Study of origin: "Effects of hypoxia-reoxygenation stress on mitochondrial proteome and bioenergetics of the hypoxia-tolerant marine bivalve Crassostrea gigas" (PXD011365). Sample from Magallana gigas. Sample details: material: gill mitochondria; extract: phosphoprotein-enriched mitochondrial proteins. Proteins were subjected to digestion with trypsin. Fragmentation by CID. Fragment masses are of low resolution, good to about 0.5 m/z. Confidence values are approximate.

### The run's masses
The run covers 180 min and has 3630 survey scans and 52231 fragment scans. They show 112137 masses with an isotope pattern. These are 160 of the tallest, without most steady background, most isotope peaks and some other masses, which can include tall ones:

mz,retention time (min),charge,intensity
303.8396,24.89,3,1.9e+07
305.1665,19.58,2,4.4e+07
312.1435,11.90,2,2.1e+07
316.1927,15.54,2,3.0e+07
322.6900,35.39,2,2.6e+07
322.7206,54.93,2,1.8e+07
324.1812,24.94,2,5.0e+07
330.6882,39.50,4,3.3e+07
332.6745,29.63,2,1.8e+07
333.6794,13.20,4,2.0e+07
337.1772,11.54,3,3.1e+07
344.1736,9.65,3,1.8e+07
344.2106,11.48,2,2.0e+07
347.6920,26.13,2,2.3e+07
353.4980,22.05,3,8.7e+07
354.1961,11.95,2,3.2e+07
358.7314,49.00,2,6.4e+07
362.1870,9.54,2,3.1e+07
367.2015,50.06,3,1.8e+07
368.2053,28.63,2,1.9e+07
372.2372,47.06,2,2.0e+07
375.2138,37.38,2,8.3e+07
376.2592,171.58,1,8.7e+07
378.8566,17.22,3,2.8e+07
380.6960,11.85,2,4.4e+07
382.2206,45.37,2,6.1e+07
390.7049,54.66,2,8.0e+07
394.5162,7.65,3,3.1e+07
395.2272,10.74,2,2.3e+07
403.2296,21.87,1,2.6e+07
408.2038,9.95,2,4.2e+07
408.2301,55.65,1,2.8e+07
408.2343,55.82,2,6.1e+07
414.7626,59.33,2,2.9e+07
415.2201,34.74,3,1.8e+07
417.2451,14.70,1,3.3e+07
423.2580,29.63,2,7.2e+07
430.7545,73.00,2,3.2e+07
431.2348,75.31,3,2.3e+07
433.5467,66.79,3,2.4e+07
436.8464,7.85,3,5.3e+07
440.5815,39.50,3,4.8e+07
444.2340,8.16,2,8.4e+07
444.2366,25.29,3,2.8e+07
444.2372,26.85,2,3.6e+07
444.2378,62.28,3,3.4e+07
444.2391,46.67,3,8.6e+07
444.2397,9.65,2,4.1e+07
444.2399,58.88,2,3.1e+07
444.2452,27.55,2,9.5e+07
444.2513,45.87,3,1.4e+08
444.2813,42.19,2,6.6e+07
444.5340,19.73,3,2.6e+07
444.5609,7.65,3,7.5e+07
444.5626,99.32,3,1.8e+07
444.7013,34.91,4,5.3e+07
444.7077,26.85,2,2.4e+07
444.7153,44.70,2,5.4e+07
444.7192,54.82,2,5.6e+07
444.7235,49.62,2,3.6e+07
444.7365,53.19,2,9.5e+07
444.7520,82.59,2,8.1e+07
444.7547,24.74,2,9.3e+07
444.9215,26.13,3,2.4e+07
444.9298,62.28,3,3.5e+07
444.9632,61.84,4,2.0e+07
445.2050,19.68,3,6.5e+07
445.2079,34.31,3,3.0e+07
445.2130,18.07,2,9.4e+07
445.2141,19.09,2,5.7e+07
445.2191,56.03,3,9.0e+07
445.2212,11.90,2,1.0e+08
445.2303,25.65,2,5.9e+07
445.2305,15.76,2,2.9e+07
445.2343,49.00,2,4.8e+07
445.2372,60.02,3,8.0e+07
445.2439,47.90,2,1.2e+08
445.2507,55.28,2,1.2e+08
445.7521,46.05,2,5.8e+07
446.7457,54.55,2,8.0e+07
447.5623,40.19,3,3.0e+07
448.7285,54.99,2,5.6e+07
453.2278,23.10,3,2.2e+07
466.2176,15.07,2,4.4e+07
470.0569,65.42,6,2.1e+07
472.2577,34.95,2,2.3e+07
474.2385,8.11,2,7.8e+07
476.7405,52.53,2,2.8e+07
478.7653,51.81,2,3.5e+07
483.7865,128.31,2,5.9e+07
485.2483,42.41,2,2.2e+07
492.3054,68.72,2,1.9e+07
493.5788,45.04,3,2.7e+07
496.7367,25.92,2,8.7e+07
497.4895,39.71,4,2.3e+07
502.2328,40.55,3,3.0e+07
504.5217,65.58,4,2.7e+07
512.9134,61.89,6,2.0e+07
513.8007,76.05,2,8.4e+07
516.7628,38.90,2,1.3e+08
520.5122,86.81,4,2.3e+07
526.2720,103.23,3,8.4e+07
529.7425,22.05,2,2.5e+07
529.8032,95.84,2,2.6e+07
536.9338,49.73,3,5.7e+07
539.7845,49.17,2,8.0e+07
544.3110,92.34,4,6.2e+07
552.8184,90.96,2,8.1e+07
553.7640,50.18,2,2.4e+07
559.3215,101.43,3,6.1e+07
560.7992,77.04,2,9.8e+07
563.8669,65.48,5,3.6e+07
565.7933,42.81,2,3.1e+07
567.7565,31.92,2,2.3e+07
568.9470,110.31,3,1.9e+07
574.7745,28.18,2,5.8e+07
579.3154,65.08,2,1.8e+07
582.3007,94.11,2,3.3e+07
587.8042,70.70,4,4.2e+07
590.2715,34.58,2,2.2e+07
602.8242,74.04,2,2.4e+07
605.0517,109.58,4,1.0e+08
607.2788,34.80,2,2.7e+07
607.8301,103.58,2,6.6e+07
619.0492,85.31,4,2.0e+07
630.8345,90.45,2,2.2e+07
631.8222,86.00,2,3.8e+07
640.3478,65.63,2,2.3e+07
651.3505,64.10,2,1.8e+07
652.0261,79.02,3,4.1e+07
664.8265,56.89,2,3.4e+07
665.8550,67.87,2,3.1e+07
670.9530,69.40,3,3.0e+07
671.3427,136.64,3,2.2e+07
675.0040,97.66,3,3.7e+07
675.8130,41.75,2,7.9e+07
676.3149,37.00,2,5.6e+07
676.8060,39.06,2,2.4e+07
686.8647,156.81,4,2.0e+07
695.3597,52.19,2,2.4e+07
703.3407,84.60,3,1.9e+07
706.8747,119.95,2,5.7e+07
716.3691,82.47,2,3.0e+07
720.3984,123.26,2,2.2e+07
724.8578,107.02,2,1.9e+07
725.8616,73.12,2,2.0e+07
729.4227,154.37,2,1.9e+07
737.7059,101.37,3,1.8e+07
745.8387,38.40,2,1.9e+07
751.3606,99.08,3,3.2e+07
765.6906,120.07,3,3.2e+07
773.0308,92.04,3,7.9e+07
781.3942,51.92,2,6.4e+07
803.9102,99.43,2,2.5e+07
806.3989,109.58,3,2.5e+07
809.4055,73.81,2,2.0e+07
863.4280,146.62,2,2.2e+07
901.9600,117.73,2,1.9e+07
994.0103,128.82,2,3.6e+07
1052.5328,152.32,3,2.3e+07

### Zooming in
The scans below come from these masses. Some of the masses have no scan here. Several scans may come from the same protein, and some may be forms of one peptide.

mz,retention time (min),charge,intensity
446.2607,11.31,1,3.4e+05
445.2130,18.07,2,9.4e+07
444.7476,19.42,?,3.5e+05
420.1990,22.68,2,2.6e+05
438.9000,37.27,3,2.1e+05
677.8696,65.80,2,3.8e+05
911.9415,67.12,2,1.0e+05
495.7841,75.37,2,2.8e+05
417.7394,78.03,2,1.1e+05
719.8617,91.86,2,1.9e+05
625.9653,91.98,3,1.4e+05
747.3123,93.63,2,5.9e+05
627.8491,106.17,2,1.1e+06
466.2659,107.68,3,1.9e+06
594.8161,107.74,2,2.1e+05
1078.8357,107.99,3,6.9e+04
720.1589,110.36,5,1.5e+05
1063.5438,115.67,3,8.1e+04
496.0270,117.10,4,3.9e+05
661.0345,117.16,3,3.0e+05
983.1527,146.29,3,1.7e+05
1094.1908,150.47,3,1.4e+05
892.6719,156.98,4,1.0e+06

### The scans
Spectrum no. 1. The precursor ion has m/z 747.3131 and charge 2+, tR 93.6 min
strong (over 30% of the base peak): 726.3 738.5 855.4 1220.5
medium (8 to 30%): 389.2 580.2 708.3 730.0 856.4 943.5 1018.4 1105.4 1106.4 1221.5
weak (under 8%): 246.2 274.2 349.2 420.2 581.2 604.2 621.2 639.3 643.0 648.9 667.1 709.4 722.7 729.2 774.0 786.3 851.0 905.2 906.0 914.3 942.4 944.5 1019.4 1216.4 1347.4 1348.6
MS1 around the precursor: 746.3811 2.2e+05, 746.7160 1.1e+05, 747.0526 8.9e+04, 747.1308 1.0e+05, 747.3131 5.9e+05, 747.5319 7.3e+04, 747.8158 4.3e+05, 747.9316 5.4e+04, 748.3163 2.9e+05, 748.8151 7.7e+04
Sequence: C(+57.02)LDSYFQC(+57.02)AAMK
How sure: 0.99
Protein: Uncharacterized protein (A0A8W8ISU9, Magallana gigas)
Fragment ions: {"a2": 246.2, "b2": 274.2, "y3": 349.2, "b3": 389.2, "y4": 420.2, "y5": 580.2, "y5+i": 581.2, "b5-H2O": 621.2, "b5": 639.3, "y6": 708.3, "y6+i": 709.4, "precursor-H2O^2": 738.5, "b6": 786.3, "y7": 855.4, "y7+i": 856.4, "b7": 914.3, "y8": 1018.4, "y8+i": 1019.4, "y9": 1105.4, "y9+i": 1106.4, "b10": 1216.4, "y10": 1220.5, "y10+i": 1221.5, "b11": 1347.4, "b11+i": 1348.6}

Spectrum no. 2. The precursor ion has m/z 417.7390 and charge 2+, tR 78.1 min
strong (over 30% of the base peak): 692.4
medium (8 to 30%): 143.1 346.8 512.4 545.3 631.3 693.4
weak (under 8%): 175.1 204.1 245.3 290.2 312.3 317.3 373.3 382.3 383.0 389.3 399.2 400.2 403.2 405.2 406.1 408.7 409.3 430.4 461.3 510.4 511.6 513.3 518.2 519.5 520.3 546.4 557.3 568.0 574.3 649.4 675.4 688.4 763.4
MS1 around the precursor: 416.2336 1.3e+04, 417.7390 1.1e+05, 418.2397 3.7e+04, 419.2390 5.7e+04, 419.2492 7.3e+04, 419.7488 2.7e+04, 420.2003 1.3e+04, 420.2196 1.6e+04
Sequence: AAFDIIGK
How sure: 0.99
Protein: Putative serine carboxypeptidase CPVL (CGI_10007785, K1Q7K0, Magallana gigas)
Fragment ions: {"b2": 143.1, "y2": 204.1, "b3": 290.2, "y3": 317.3, "y6^2": 346.8, "y7^2": 382.3, "b4": 405.2, "y4": 430.4, "b5": 518.2, "y5": 545.3, "y5+i": 546.4, "b6": 631.3, "y6-NH3": 675.4, "b7": 688.4, "y6": 692.4, "y6+i": 693.4, "y7": 763.4}

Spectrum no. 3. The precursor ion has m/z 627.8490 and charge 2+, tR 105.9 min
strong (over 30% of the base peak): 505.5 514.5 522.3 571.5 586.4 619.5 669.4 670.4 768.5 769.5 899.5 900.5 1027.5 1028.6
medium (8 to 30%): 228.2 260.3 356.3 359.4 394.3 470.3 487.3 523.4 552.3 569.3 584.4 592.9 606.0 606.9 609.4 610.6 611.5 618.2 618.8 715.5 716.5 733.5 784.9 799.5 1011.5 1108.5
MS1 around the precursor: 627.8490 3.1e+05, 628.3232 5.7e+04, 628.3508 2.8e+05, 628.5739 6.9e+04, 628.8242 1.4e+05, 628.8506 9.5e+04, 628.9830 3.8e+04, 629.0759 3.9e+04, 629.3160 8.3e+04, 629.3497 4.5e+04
Sequence: INQMVFYVLK
How sure: 0.99
Protein: Uncharacterized protein (A0A8W8ISU9, Magallana gigas)
Fragment ions: {"b2": 228.2, "y2": 260.3, "b3": 356.3, "y3": 359.4, "b4-NH3": 470.3, "b4": 487.3, "y8^2": 514.5, "y4": 522.3, "y4+i": 523.4, "b5-NH3": 569.3, "y9^2": 571.5, "b5": 586.4, "precursor-H2O^2": 618.8, "y5": 669.4, "y5+i": 670.4, "b6-H2O": 715.5, "b6": 733.5, "y6": 768.5, "y6+i": 769.5, "y7": 899.5, "y7+i": 900.5, "y8": 1027.5, "y8+i": 1028.6, "b9": 1108.5}

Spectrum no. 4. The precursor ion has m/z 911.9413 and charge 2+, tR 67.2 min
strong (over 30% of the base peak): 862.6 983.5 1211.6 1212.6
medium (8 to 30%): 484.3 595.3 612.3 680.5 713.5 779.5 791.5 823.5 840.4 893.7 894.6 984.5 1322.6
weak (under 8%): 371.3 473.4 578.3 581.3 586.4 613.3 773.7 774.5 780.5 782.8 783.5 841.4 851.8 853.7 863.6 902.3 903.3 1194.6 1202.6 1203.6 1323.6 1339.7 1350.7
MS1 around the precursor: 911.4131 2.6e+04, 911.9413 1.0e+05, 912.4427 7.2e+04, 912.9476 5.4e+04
Sequence: LQNQQPMPNGELYYK
How sure: 0.90
Protein: Mitochondrial glutamate carrier 2 (A0A8W8J0Q8, Magallana gigas)
Fragment ions: {"y3": 473.4, "b4": 484.3, "y4": 586.4, "b5-NH3": 595.3, "b5": 612.3, "b5+i": 613.3, "y13^2": 791.5, "b7-NH3": 823.5, "b7": 840.4, "b7+i": 841.4, "y8": 983.5, "y8+i": 984.5, "y10-NH3": 1194.6, "y10": 1211.6, "y10+i": 1212.6, "y11-NH3": 1322.6, "y11-NH3+i": 1323.6, "y11": 1339.7, "b12": 1350.7}

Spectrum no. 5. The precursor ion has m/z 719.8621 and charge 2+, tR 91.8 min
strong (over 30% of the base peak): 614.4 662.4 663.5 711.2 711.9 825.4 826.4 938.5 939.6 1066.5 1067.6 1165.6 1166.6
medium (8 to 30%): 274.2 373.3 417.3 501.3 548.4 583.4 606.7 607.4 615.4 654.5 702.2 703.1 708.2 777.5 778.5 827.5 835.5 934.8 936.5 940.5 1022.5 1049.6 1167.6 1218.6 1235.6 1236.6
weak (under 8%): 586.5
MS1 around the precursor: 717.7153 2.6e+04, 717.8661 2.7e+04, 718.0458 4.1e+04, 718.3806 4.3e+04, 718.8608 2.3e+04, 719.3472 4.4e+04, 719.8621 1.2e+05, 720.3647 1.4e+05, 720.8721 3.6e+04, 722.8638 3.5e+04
Sequence: LC(+57.02)VQLYNMNVGK
How sure: 0.99
Protein: DUF4773 domain-containing protein (A0A8W8II47, Magallana gigas)
Fragment ions: {"b2": 274.2, "b3": 373.3, "y4": 417.3, "b4": 501.3, "y5": 548.4, "y10^2": 583.4, "a5": 586.5, "b5": 614.4, "b5+i": 615.4, "y6": 662.4, "y11^2": 663.5, "precursor-H2O^2": 711.2, "b6": 777.5, "b6+i": 778.5, "y7": 825.4, "y7+i": 826.4, "y8": 938.5, "y8+i": 939.6, "b8": 1022.5, "y9-NH3": 1049.6, "y9": 1066.5, "y9+i": 1067.6, "y10": 1165.6, "y10+i": 1166.6, "b10-NH3": 1218.6, "b10": 1235.6, "b10+i": 1236.6}

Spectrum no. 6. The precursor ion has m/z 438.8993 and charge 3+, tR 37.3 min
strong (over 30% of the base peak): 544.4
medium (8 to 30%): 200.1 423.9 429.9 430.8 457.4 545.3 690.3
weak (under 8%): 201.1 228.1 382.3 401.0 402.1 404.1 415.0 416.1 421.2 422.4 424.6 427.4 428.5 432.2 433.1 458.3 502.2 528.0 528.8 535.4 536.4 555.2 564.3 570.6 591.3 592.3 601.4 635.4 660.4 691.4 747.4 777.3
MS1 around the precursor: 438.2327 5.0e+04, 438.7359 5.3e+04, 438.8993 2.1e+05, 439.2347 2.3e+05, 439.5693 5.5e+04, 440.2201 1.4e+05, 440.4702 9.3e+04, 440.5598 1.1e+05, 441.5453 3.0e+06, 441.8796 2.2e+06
Sequence: SLAEQTM(+15.99)HILR
How sure: 0.35
Alternatives: something unlisted, probability 0.65
Protein: Uncharacterized protein (CGI_10009041, K1QCL7, Magallana gigas), if the peptide is right
Fragment ions: {"b8^2 or y7^2": 457.4, "b7": 777.3}

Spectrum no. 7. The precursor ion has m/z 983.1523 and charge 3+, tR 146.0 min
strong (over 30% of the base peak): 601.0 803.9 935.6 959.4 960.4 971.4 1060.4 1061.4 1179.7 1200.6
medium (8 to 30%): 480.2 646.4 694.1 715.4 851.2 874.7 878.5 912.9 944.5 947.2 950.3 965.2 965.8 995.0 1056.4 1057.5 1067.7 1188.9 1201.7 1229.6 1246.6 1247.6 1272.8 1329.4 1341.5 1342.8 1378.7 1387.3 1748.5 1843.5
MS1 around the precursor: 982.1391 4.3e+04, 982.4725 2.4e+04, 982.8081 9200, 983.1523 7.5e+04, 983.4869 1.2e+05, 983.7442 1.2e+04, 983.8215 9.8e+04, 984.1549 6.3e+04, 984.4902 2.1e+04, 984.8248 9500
Sequence: SGQISVNELQTALSN(+0.98)GTWTPFNPETVR
How sure: 0.65
Alternatives: SGQISVN(+0.98)ELQTALSNGTWTPFNPETVR, probability 0.10; something unlisted, probability 0.25
Protein: Programmed cell death protein 6 (CGI_10023297, K1QIZ7, Magallana gigas), if the peptide is right
Fragment ions, taking the likeliest candidate: {"y8^2": 480.2, "y5": 601.0, "y6": 715.4, "y14^2": 803.9, "b17^2 or y15-H2O^2": 851.2, "b18-H2O^2": 935.6, "b18^2": 944.5, "y8": 959.4, "y8+i": 960.4, "b19^2": 995.0, "b10": 1056.4, "y9": 1060.4, "y21-H2O^2": 1179.7, "y21^2": 1188.9, "a12": 1200.6, "y10": 1246.6, "y23-H2O^2": 1272.8, "b13": 1341.5, "b26^2": 1387.3}

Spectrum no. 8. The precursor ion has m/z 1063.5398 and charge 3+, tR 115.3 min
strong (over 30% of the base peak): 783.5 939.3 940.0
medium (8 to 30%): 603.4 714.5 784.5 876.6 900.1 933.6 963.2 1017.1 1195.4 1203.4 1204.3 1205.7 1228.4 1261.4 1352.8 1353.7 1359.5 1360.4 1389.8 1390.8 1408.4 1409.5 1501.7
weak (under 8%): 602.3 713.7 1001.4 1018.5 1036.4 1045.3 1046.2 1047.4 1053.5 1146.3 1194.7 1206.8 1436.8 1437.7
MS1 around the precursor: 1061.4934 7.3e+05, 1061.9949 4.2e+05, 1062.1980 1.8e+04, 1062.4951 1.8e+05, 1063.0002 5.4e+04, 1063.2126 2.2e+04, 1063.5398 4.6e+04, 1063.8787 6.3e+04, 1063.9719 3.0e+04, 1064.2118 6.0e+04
Sequence: SVDAPPTQQEPPSVHDLPSPPLDPPELLSK with an M+1 precursor
How sure: 0.20
Alternatives: SVDAPPTQQ(+0.98)EPPSVHDLPSPPLDPPELLSK, probability 0.15; SVDAPPTQ(+0.98)QEPPSVHDLPSPPLDPPELLSK, probability 0.15; something unlisted, probability 0.50
Protein: FERM domain-containing protein (A0A8W8IDW5, Magallana gigas), if the peptide is right
Fragment ions, taking the likeliest candidate: {"y11^2": 603.4, "y7": 783.5, "y7+i": 784.5, "b17^2": 900.1, "y26^3": 939.3, "y28^3": 1001.4, "b10-NH3": 1036.4, "b10": 1053.5, "b23^2": 1203.4, "y11": 1205.7, "y11+i": 1206.8, "y25^2": 1359.5, "y13": 1389.8, "y26^2": 1408.4, "y28^2": 1501.7}

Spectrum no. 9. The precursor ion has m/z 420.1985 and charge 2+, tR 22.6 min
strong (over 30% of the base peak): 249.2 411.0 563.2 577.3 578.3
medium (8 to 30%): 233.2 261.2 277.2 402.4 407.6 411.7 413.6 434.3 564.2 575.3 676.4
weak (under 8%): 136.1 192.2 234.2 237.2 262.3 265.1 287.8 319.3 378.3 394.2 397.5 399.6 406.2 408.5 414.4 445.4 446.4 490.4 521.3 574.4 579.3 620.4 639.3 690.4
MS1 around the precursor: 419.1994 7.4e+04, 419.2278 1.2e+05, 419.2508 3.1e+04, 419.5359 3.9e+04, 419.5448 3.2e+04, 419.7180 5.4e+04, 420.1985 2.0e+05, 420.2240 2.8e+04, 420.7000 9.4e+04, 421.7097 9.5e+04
Sequence: YLEDGSR
How sure: 0.98
Protein: Putative 39S ribosomal protein L24, mitochondrial (CGI_10005055, K1PPY9, Magallana gigas)
Fragment ions: {"a2": 249.2, "b2": 277.2, "y3": 319.3, "a3": 378.3, "b3": 406.2, "precursor-H2O^2": 411.0, "y4": 434.3, "b4": 521.3, "y5": 563.2, "y5+i": 564.2, "y6": 676.4}

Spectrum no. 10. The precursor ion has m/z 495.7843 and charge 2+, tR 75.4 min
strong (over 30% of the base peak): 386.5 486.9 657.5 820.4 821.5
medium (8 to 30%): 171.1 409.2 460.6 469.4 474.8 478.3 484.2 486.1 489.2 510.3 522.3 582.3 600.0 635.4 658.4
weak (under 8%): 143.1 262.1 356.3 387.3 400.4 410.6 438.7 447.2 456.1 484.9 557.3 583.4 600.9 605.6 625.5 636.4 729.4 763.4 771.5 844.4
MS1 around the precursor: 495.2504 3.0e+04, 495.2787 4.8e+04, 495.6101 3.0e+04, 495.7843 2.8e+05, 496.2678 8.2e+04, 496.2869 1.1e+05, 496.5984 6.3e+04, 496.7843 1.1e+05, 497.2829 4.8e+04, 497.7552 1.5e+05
Sequence: AVGQILFDK
How sure: 0.99
Protein: FERM domain-containing protein (A0A8W8IDW5, Magallana gigas)
Fragment ions: {"a2": 143.1, "b2": 171.1, "y2": 262.1, "b4": 356.3, "y3": 409.2, "y8^2": 460.6, "b5": 469.4, "precursor-H2O^2": 486.9, "y4": 522.3, "b6": 582.3, "b6+i": 583.4, "y5": 635.4, "y5+i": 636.4, "b7": 729.4, "y6": 763.4, "y7": 820.4, "y7+i": 821.5, "b8": 844.4}

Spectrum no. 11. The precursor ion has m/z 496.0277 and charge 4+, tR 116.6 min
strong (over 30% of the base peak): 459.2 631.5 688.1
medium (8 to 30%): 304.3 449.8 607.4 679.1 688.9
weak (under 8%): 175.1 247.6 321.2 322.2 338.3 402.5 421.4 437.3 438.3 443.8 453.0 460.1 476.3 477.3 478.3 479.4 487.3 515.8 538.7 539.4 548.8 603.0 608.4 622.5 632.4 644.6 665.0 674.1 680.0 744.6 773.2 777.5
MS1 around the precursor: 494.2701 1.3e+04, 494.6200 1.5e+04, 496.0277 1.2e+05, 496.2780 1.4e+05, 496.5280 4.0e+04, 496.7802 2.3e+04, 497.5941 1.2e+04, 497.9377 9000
Sequence: EHVKDPATVVQGILGVYR
How sure: 0.99
Protein: Uncharacterized protein (A0A8W8ISU9, Magallana gigas)
Fragment ions: {"y1": 175.1, "y5^2": 304.3, "y3": 437.3, "y3+i": 438.3, "b13^3": 459.2, "y5": 607.4, "y5+i": 608.4, "b12^2": 631.5, "b13-H2O^2": 679.1, "b13^2": 688.1, "b15^2": 773.2}

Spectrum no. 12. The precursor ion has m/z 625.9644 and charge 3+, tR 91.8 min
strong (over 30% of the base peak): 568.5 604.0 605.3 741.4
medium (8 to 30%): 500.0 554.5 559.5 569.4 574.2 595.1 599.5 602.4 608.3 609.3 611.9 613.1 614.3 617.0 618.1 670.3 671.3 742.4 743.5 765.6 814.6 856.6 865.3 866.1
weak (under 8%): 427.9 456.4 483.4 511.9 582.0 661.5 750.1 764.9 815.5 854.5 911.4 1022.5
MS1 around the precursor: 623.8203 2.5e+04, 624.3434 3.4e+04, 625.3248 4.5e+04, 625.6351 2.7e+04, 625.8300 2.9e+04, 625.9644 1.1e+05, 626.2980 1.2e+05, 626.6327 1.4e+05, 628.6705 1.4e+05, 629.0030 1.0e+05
Sequence: KAEGELSYSGIADC(+57.02)FTK
How sure: 0.99
Protein: Mitochondrial glutamate carrier 2 (A0A8W8J0Q8, Magallana gigas)
Fragment ions: {"y7^2": 427.9, "y8^2": 456.4, "b9^2": 483.4, "y9^2": 500.0, "b10^2": 511.9, "b11-H2O^2": 559.5, "b11^2": 568.5, "b12^2": 604.0, "b13^2": 661.5, "y5": 670.3, "y5+i": 671.3, "y6": 741.4, "y6+i": 742.4, "y14-H2O^2": 765.6, "y7": 854.5, "b16-H2O^2": 856.6, "b16^2 or y16-H2O^2": 865.3, "y8": 911.4, "b10": 1022.5}

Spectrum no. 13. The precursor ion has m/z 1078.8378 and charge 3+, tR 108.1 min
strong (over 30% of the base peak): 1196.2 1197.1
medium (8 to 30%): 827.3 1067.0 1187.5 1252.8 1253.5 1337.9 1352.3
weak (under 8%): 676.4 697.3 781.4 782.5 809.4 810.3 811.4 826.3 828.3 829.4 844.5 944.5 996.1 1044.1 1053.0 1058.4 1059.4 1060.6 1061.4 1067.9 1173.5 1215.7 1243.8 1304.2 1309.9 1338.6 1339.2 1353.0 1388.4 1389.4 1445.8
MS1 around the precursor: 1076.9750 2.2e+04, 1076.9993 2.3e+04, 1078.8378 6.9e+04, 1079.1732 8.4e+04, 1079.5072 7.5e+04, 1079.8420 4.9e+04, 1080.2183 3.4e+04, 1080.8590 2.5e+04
Sequence: C(+71.04)GNNTGLIPSNYVDQNTEAIDYPLHEASK
How sure: 0.35
Alternatives: something unlisted, probability 0.65
Protein: Osteoclast-stimulating factor 1 (CGI_10005809, K1PA22, Magallana gigas), if the peptide is right
Fragment ions: {"y7": 781.4, "y7+i": 782.5, "b8-H2O": 826.3, "b8-NH3": 827.3, "b8-NH3+i": 828.3, "b8": 844.5, "y8": 944.5, "y9": 1059.4, "y21-NH3^2 or y21-H2O^2": 1187.5, "y21^2": 1196.2, "y22^2": 1252.8, "y24^2": 1337.9, "y25^2": 1388.4}

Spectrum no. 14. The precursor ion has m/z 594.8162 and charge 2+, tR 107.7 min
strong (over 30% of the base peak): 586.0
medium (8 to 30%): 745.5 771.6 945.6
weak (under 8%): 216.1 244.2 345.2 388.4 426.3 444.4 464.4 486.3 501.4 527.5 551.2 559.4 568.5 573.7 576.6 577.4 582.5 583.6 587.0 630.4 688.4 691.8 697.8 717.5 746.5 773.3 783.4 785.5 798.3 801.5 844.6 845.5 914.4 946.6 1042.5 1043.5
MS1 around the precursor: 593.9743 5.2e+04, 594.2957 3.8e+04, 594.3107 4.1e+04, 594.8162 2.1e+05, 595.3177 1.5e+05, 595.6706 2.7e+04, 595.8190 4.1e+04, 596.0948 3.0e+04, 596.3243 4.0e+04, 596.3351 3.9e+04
Sequence: GWTVDELIQK
How sure: 0.99
Protein: Uncharacterized protein (A0A8W8ISU9, Magallana gigas)
Fragment ions: {"a2": 216.1, "b2": 244.2, "b3": 345.2, "y3": 388.4, "b4-H2O": 426.3, "b4": 444.4, "y4": 501.4, "b5": 559.4, "precursor-H2O^2": 586.0, "y5": 630.4, "b6": 688.4, "y6": 745.5, "y6+i": 746.5, "b7-H2O": 783.4, "b7": 801.5, "y7": 844.6, "y7+i": 845.5, "b8": 914.4, "y8": 945.6, "y8+i": 946.6, "b9": 1042.5, "b9+i": 1043.5}

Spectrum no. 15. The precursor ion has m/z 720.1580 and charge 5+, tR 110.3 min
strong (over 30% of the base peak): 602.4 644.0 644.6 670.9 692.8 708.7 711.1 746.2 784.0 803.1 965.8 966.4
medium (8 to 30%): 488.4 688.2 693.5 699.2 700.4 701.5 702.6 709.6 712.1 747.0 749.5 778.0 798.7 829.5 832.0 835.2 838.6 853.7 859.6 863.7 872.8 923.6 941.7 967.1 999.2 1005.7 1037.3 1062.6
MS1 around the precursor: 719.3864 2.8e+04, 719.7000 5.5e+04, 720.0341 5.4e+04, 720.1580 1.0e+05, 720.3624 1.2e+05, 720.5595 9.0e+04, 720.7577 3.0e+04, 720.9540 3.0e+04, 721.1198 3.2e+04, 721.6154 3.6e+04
Sequence: AGSTPLHWAAHGGHLDC(+57.02)IQLLLGSNC(+57.02)QVNVQNK with an M+1 precursor
How sure: 0.75
Alternatives: AGSTPLHWAAHGGHLDC(+57.02)IQLLLGSN(+0.98)C(+57.02)QVNVQNK, probability 0.05; AGSTPLHWAAHGGHLDC(+57.02)IQ(+0.98)LLLGSNC(+57.02)QVNVQNK, probability 0.05; something unlisted, probability 0.15
Protein: Osteoclast-stimulating factor 1 (CGI_10005809, K1PA22, Magallana gigas)
Fragment ions, taking the likeliest candidate: {"y4": 488.4, "y5": 602.4, "b19^3": 670.9, "y6": 701.5, "b20^3": 708.7, "b21^3": 746.2, "b22^3": 784.0, "b23^3": 803.1, "y7": 829.5, "b24^3": 832.0, "b18^2": 941.7, "b28^3": 999.2, "b19^2": 1005.7}

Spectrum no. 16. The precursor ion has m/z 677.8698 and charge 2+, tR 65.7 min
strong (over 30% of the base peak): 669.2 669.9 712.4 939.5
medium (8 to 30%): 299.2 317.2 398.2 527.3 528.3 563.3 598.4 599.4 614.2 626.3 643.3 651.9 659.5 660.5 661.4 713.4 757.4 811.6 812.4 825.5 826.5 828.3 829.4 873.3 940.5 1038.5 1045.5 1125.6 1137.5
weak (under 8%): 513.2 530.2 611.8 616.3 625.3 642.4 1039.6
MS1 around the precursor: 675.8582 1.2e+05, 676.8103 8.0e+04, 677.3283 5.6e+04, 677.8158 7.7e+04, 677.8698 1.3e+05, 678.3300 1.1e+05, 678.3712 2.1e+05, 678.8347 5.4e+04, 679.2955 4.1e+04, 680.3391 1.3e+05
Sequence: NDSVNLNAPIVAK
How sure: 0.99
Protein: G-protein coupled receptors family 1 profile domain-containing protein (A0A8W8N0N8, Magallana gigas)
Fragment ions: {"y3-H2O": 299.2, "y3": 317.2, "b4-H2O": 398.2, "b5-NH3": 513.2, "y5": 527.3, "y5+i": 528.3, "b5": 530.2, "y11^2": 563.3, "y6": 598.4, "y6+i": 599.4, "y12-H2O^2": 611.8, "b6-H2O": 625.3, "b6-NH3": 626.3, "b6": 643.3, "precursor-H2O^2": 669.2, "y7": 712.4, "y7+i": 713.4, "b7": 757.4, "y8": 825.5, "y8+i": 826.5, "b8": 828.3, "y9": 939.5, "y9+i": 940.5, "b10 or y10": 1038.5, "y11": 1125.6, "b11": 1137.5}

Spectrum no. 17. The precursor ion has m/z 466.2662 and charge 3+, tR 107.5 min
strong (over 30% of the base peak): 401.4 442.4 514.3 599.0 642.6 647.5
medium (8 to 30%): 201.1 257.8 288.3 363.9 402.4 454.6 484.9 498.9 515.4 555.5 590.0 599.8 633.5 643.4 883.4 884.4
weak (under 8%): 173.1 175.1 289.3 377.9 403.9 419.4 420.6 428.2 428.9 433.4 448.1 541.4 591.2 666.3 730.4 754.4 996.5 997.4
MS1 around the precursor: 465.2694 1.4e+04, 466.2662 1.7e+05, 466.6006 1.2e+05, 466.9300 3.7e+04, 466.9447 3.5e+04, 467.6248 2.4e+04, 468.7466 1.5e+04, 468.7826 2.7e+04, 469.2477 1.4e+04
Sequence: LSDKFYEILIR
How sure: 0.99
Protein: Programmed cell death protein 6 (CGI_10023297, K1QIZ7, Magallana gigas)
Fragment ions: {"a2": 173.1, "y1": 175.1, "b2": 201.1, "y4^2": 257.8, "y2": 288.3, "b6^2": 377.9, "y3": 401.4, "y3+i": 402.4, "y6^2": 403.9, "y10^3": 428.9, "b7-H2O^2": 433.4, "b7^2": 442.4, "b8^2": 498.9, "y4": 514.3, "y4+i": 515.4, "y8^2": 541.4, "b9^2": 555.5, "y9-H2O^2": 590.0, "y9^2": 599.0, "y10-H2O^2": 633.5, "y10^2": 642.6, "b6": 754.4, "b7": 883.4, "b7+i": 884.4, "b8": 996.5}

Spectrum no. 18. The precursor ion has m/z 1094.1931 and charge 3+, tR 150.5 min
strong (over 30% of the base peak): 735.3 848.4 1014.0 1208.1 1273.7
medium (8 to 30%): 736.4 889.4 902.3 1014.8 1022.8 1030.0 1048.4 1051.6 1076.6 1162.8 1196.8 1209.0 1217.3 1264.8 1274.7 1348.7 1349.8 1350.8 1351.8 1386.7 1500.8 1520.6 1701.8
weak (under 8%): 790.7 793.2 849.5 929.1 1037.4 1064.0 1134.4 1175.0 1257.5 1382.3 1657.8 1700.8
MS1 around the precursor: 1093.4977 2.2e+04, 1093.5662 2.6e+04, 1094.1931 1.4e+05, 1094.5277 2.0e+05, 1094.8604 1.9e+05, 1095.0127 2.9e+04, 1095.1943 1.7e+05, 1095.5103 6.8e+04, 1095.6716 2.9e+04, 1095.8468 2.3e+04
Sequence: VPTFDISEPDDGIISNPNFSSTVIPNFDSR
How sure: 0.60
Alternatives: something unlisted, probability 0.40
Protein: Transporter (A0A8W8MXC1, Magallana gigas), if the peptide is right
Fragment ions: {"y6": 735.3, "y6+i": 736.4, "y7": 848.4, "y7+i": 849.5, "b8": 889.4, "b19^2": 1030.0, "y9": 1048.4, "y22^2": 1196.8, "b23-H2O^2": 1208.1, "b23^2": 1217.3, "b24-H2O^2": 1264.8, "b24^2 or b12": 1273.7, "b13": 1386.7, "b16": 1700.8}

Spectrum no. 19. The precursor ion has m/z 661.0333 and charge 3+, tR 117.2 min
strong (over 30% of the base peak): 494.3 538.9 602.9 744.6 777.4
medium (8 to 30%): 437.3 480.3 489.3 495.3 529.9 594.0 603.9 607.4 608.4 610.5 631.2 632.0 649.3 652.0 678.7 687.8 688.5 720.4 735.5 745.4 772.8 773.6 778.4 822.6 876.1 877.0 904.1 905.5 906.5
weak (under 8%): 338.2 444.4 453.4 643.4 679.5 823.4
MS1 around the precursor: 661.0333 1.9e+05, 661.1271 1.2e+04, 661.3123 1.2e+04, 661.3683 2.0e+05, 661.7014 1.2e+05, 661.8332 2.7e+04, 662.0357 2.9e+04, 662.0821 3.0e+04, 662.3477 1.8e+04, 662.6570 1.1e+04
The same neutral mass as scan 11, at another charge. Recurring here: that scan's b12^2, b13^2, b15^2, y3 and y5.
Sequence: EHVKDPATVVQGILGVYR
How sure: 0.99
Protein: Uncharacterized protein (A0A8W8ISU9, Magallana gigas)
Fragment ions: {"y3": 437.3, "y8^2": 453.4, "b9-H2O^2": 480.3, "b9^2": 489.3, "y4 or b4": 494.3, "b10-H2O^2": 529.9, "b10^2": 538.9, "b11-H2O^2 or y11-H2O^2": 594.0, "b11^2 or y11^2": 602.9, "y5": 607.4, "y5+i": 608.4, "b12^2": 631.2, "b13^2": 687.8, "y6": 720.4, "b14-H2O^2 or y14-H2O^2": 735.5, "y14^2 or b14^2": 744.6, "b15^2": 772.8, "y7 or b7": 777.4, "b16^2": 822.6, "b17^2": 904.1, "y8": 905.5, "y8+i": 906.5}

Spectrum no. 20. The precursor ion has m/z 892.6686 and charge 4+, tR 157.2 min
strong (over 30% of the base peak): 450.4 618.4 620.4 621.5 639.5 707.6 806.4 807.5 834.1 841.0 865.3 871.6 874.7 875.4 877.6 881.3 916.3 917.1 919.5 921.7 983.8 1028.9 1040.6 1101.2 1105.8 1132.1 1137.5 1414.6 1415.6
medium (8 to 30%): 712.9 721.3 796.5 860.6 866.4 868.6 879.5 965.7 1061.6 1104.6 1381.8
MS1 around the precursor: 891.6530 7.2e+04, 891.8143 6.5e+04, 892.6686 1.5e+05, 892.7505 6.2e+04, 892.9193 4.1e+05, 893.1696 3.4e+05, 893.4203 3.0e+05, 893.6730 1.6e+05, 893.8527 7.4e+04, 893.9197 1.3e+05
Sequence: (+42.01)-AYYGQQQGYQQGPPQGPPGMDPNFLWGIFQR
How sure: 0.90
Protein: Programmed cell death protein 6 (CGI_10023297, K1QIZ7, Magallana gigas)
Fragment ions: {"y3": 450.4, "y5": 620.4, "y5+i": 621.5, "y10^2": 639.5, "y6": 806.4, "y6+i": 807.5, "b15^2": 868.6, "b7": 881.3, "y16^2": 916.3, "y7": 919.5, "y18^2": 1028.9, "y20^2": 1105.8, "b25^2": 1381.8, "b12": 1414.6}

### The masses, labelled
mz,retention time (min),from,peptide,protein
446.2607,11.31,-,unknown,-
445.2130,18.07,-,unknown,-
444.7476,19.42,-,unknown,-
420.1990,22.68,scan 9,YLEDGSR,"Putative 39S ribosomal protein L24, mitochondrial (K1PPY9)"
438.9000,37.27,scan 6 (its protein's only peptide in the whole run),SLAEQTM(+15.99)HILR (only a guess),"Uncharacterized protein (K1QCL7), if the peptide is right (rests on one peptide)"
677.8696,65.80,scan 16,NDSVNLNAPIVAK,G-protein coupled receptors family 1 profile domain-containing protein (A0A8W8N0N8)
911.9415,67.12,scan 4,LQNQQPMPNGELYYK,Mitochondrial glutamate carrier 2 (A0A8W8J0Q8)
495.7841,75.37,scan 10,AVGQILFDK,FERM domain-containing protein (A0A8W8IDW5)
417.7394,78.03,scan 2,AAFDIIGK,Putative serine carboxypeptidase CPVL (K1Q7K0)
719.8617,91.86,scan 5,LC(+57.02)VQLYNMNVGK,DUF4773 domain-containing protein (A0A8W8II47)
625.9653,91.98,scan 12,KAEGELSYSGIADC(+57.02)FTK,Mitochondrial glutamate carrier 2 (A0A8W8J0Q8)
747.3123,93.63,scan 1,C(+57.02)LDSYFQC(+57.02)AAMK,Uncharacterized protein (A0A8W8ISU9)
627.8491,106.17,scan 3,INQMVFYVLK,Uncharacterized protein (A0A8W8ISU9)
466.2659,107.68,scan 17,LSDKFYEILIR,Programmed cell death protein 6 (K1QIZ7)
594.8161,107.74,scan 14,GWTVDELIQK,Uncharacterized protein (A0A8W8ISU9)
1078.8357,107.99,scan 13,C(+71.04)GNNTGLIPSNYVDQNTEAIDYPLHEASK (only a guess),"Osteoclast-stimulating factor 1 (K1PA22), if the peptide is right"
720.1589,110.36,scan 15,AGSTPLHWAAHGGHLDC(+57.02)IQLLLGSNC(+57.02)QVNVQNK with an M+1 precursor (uncertain),Osteoclast-stimulating factor 1 (K1PA22)
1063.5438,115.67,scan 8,SVDAPPTQQEPPSVHDLPSPPLDPPELLSK with an M+1 precursor (only a guess),"FERM domain-containing protein (A0A8W8IDW5), if the peptide is right"
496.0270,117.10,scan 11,EHVKDPATVVQGILGVYR,Uncharacterized protein (A0A8W8ISU9)
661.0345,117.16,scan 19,EHVKDPATVVQGILGVYR,Uncharacterized protein (A0A8W8ISU9)
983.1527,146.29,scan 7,SGQISVNELQTALSN(+0.98)GTWTPFNPETVR (uncertain),"Programmed cell death protein 6 (K1QIZ7), if the peptide is right"
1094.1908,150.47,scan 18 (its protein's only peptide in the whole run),VPTFDISEPDDGIISNPNFSSTVIPNFDSR (uncertain),"Transporter (A0A8W8MXC1), if the peptide is right (rests on one peptide)"
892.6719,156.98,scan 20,(+42.01)-AYYGQQQGYQQGPPQGPPGMDPNFLWGIFQR,Programmed cell death protein 6 (K1QIZ7)

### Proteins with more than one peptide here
- Scans 1, 3, 11, 14 and 19: 4 peptides of Uncharacterized protein (A0A8W8ISU9, Magallana gigas). These scans cover residues 126-147, 227-236 and 286-303 of its 453 residues.
- Scans 4 and 12: 2 peptides of Mitochondrial glutamate carrier 2 (A0A8W8J0Q8, Magallana gigas). These scans cover residues 79-93 and 289-305 of its 352 residues.
- Scans 17 and 20: 2 peptides of Programmed cell death protein 6 (CGI_10023297, K1QIZ7, Magallana gigas). These scans cover residues 2-32 and 124-134 of its 190 residues. Scan 7 may belong here too.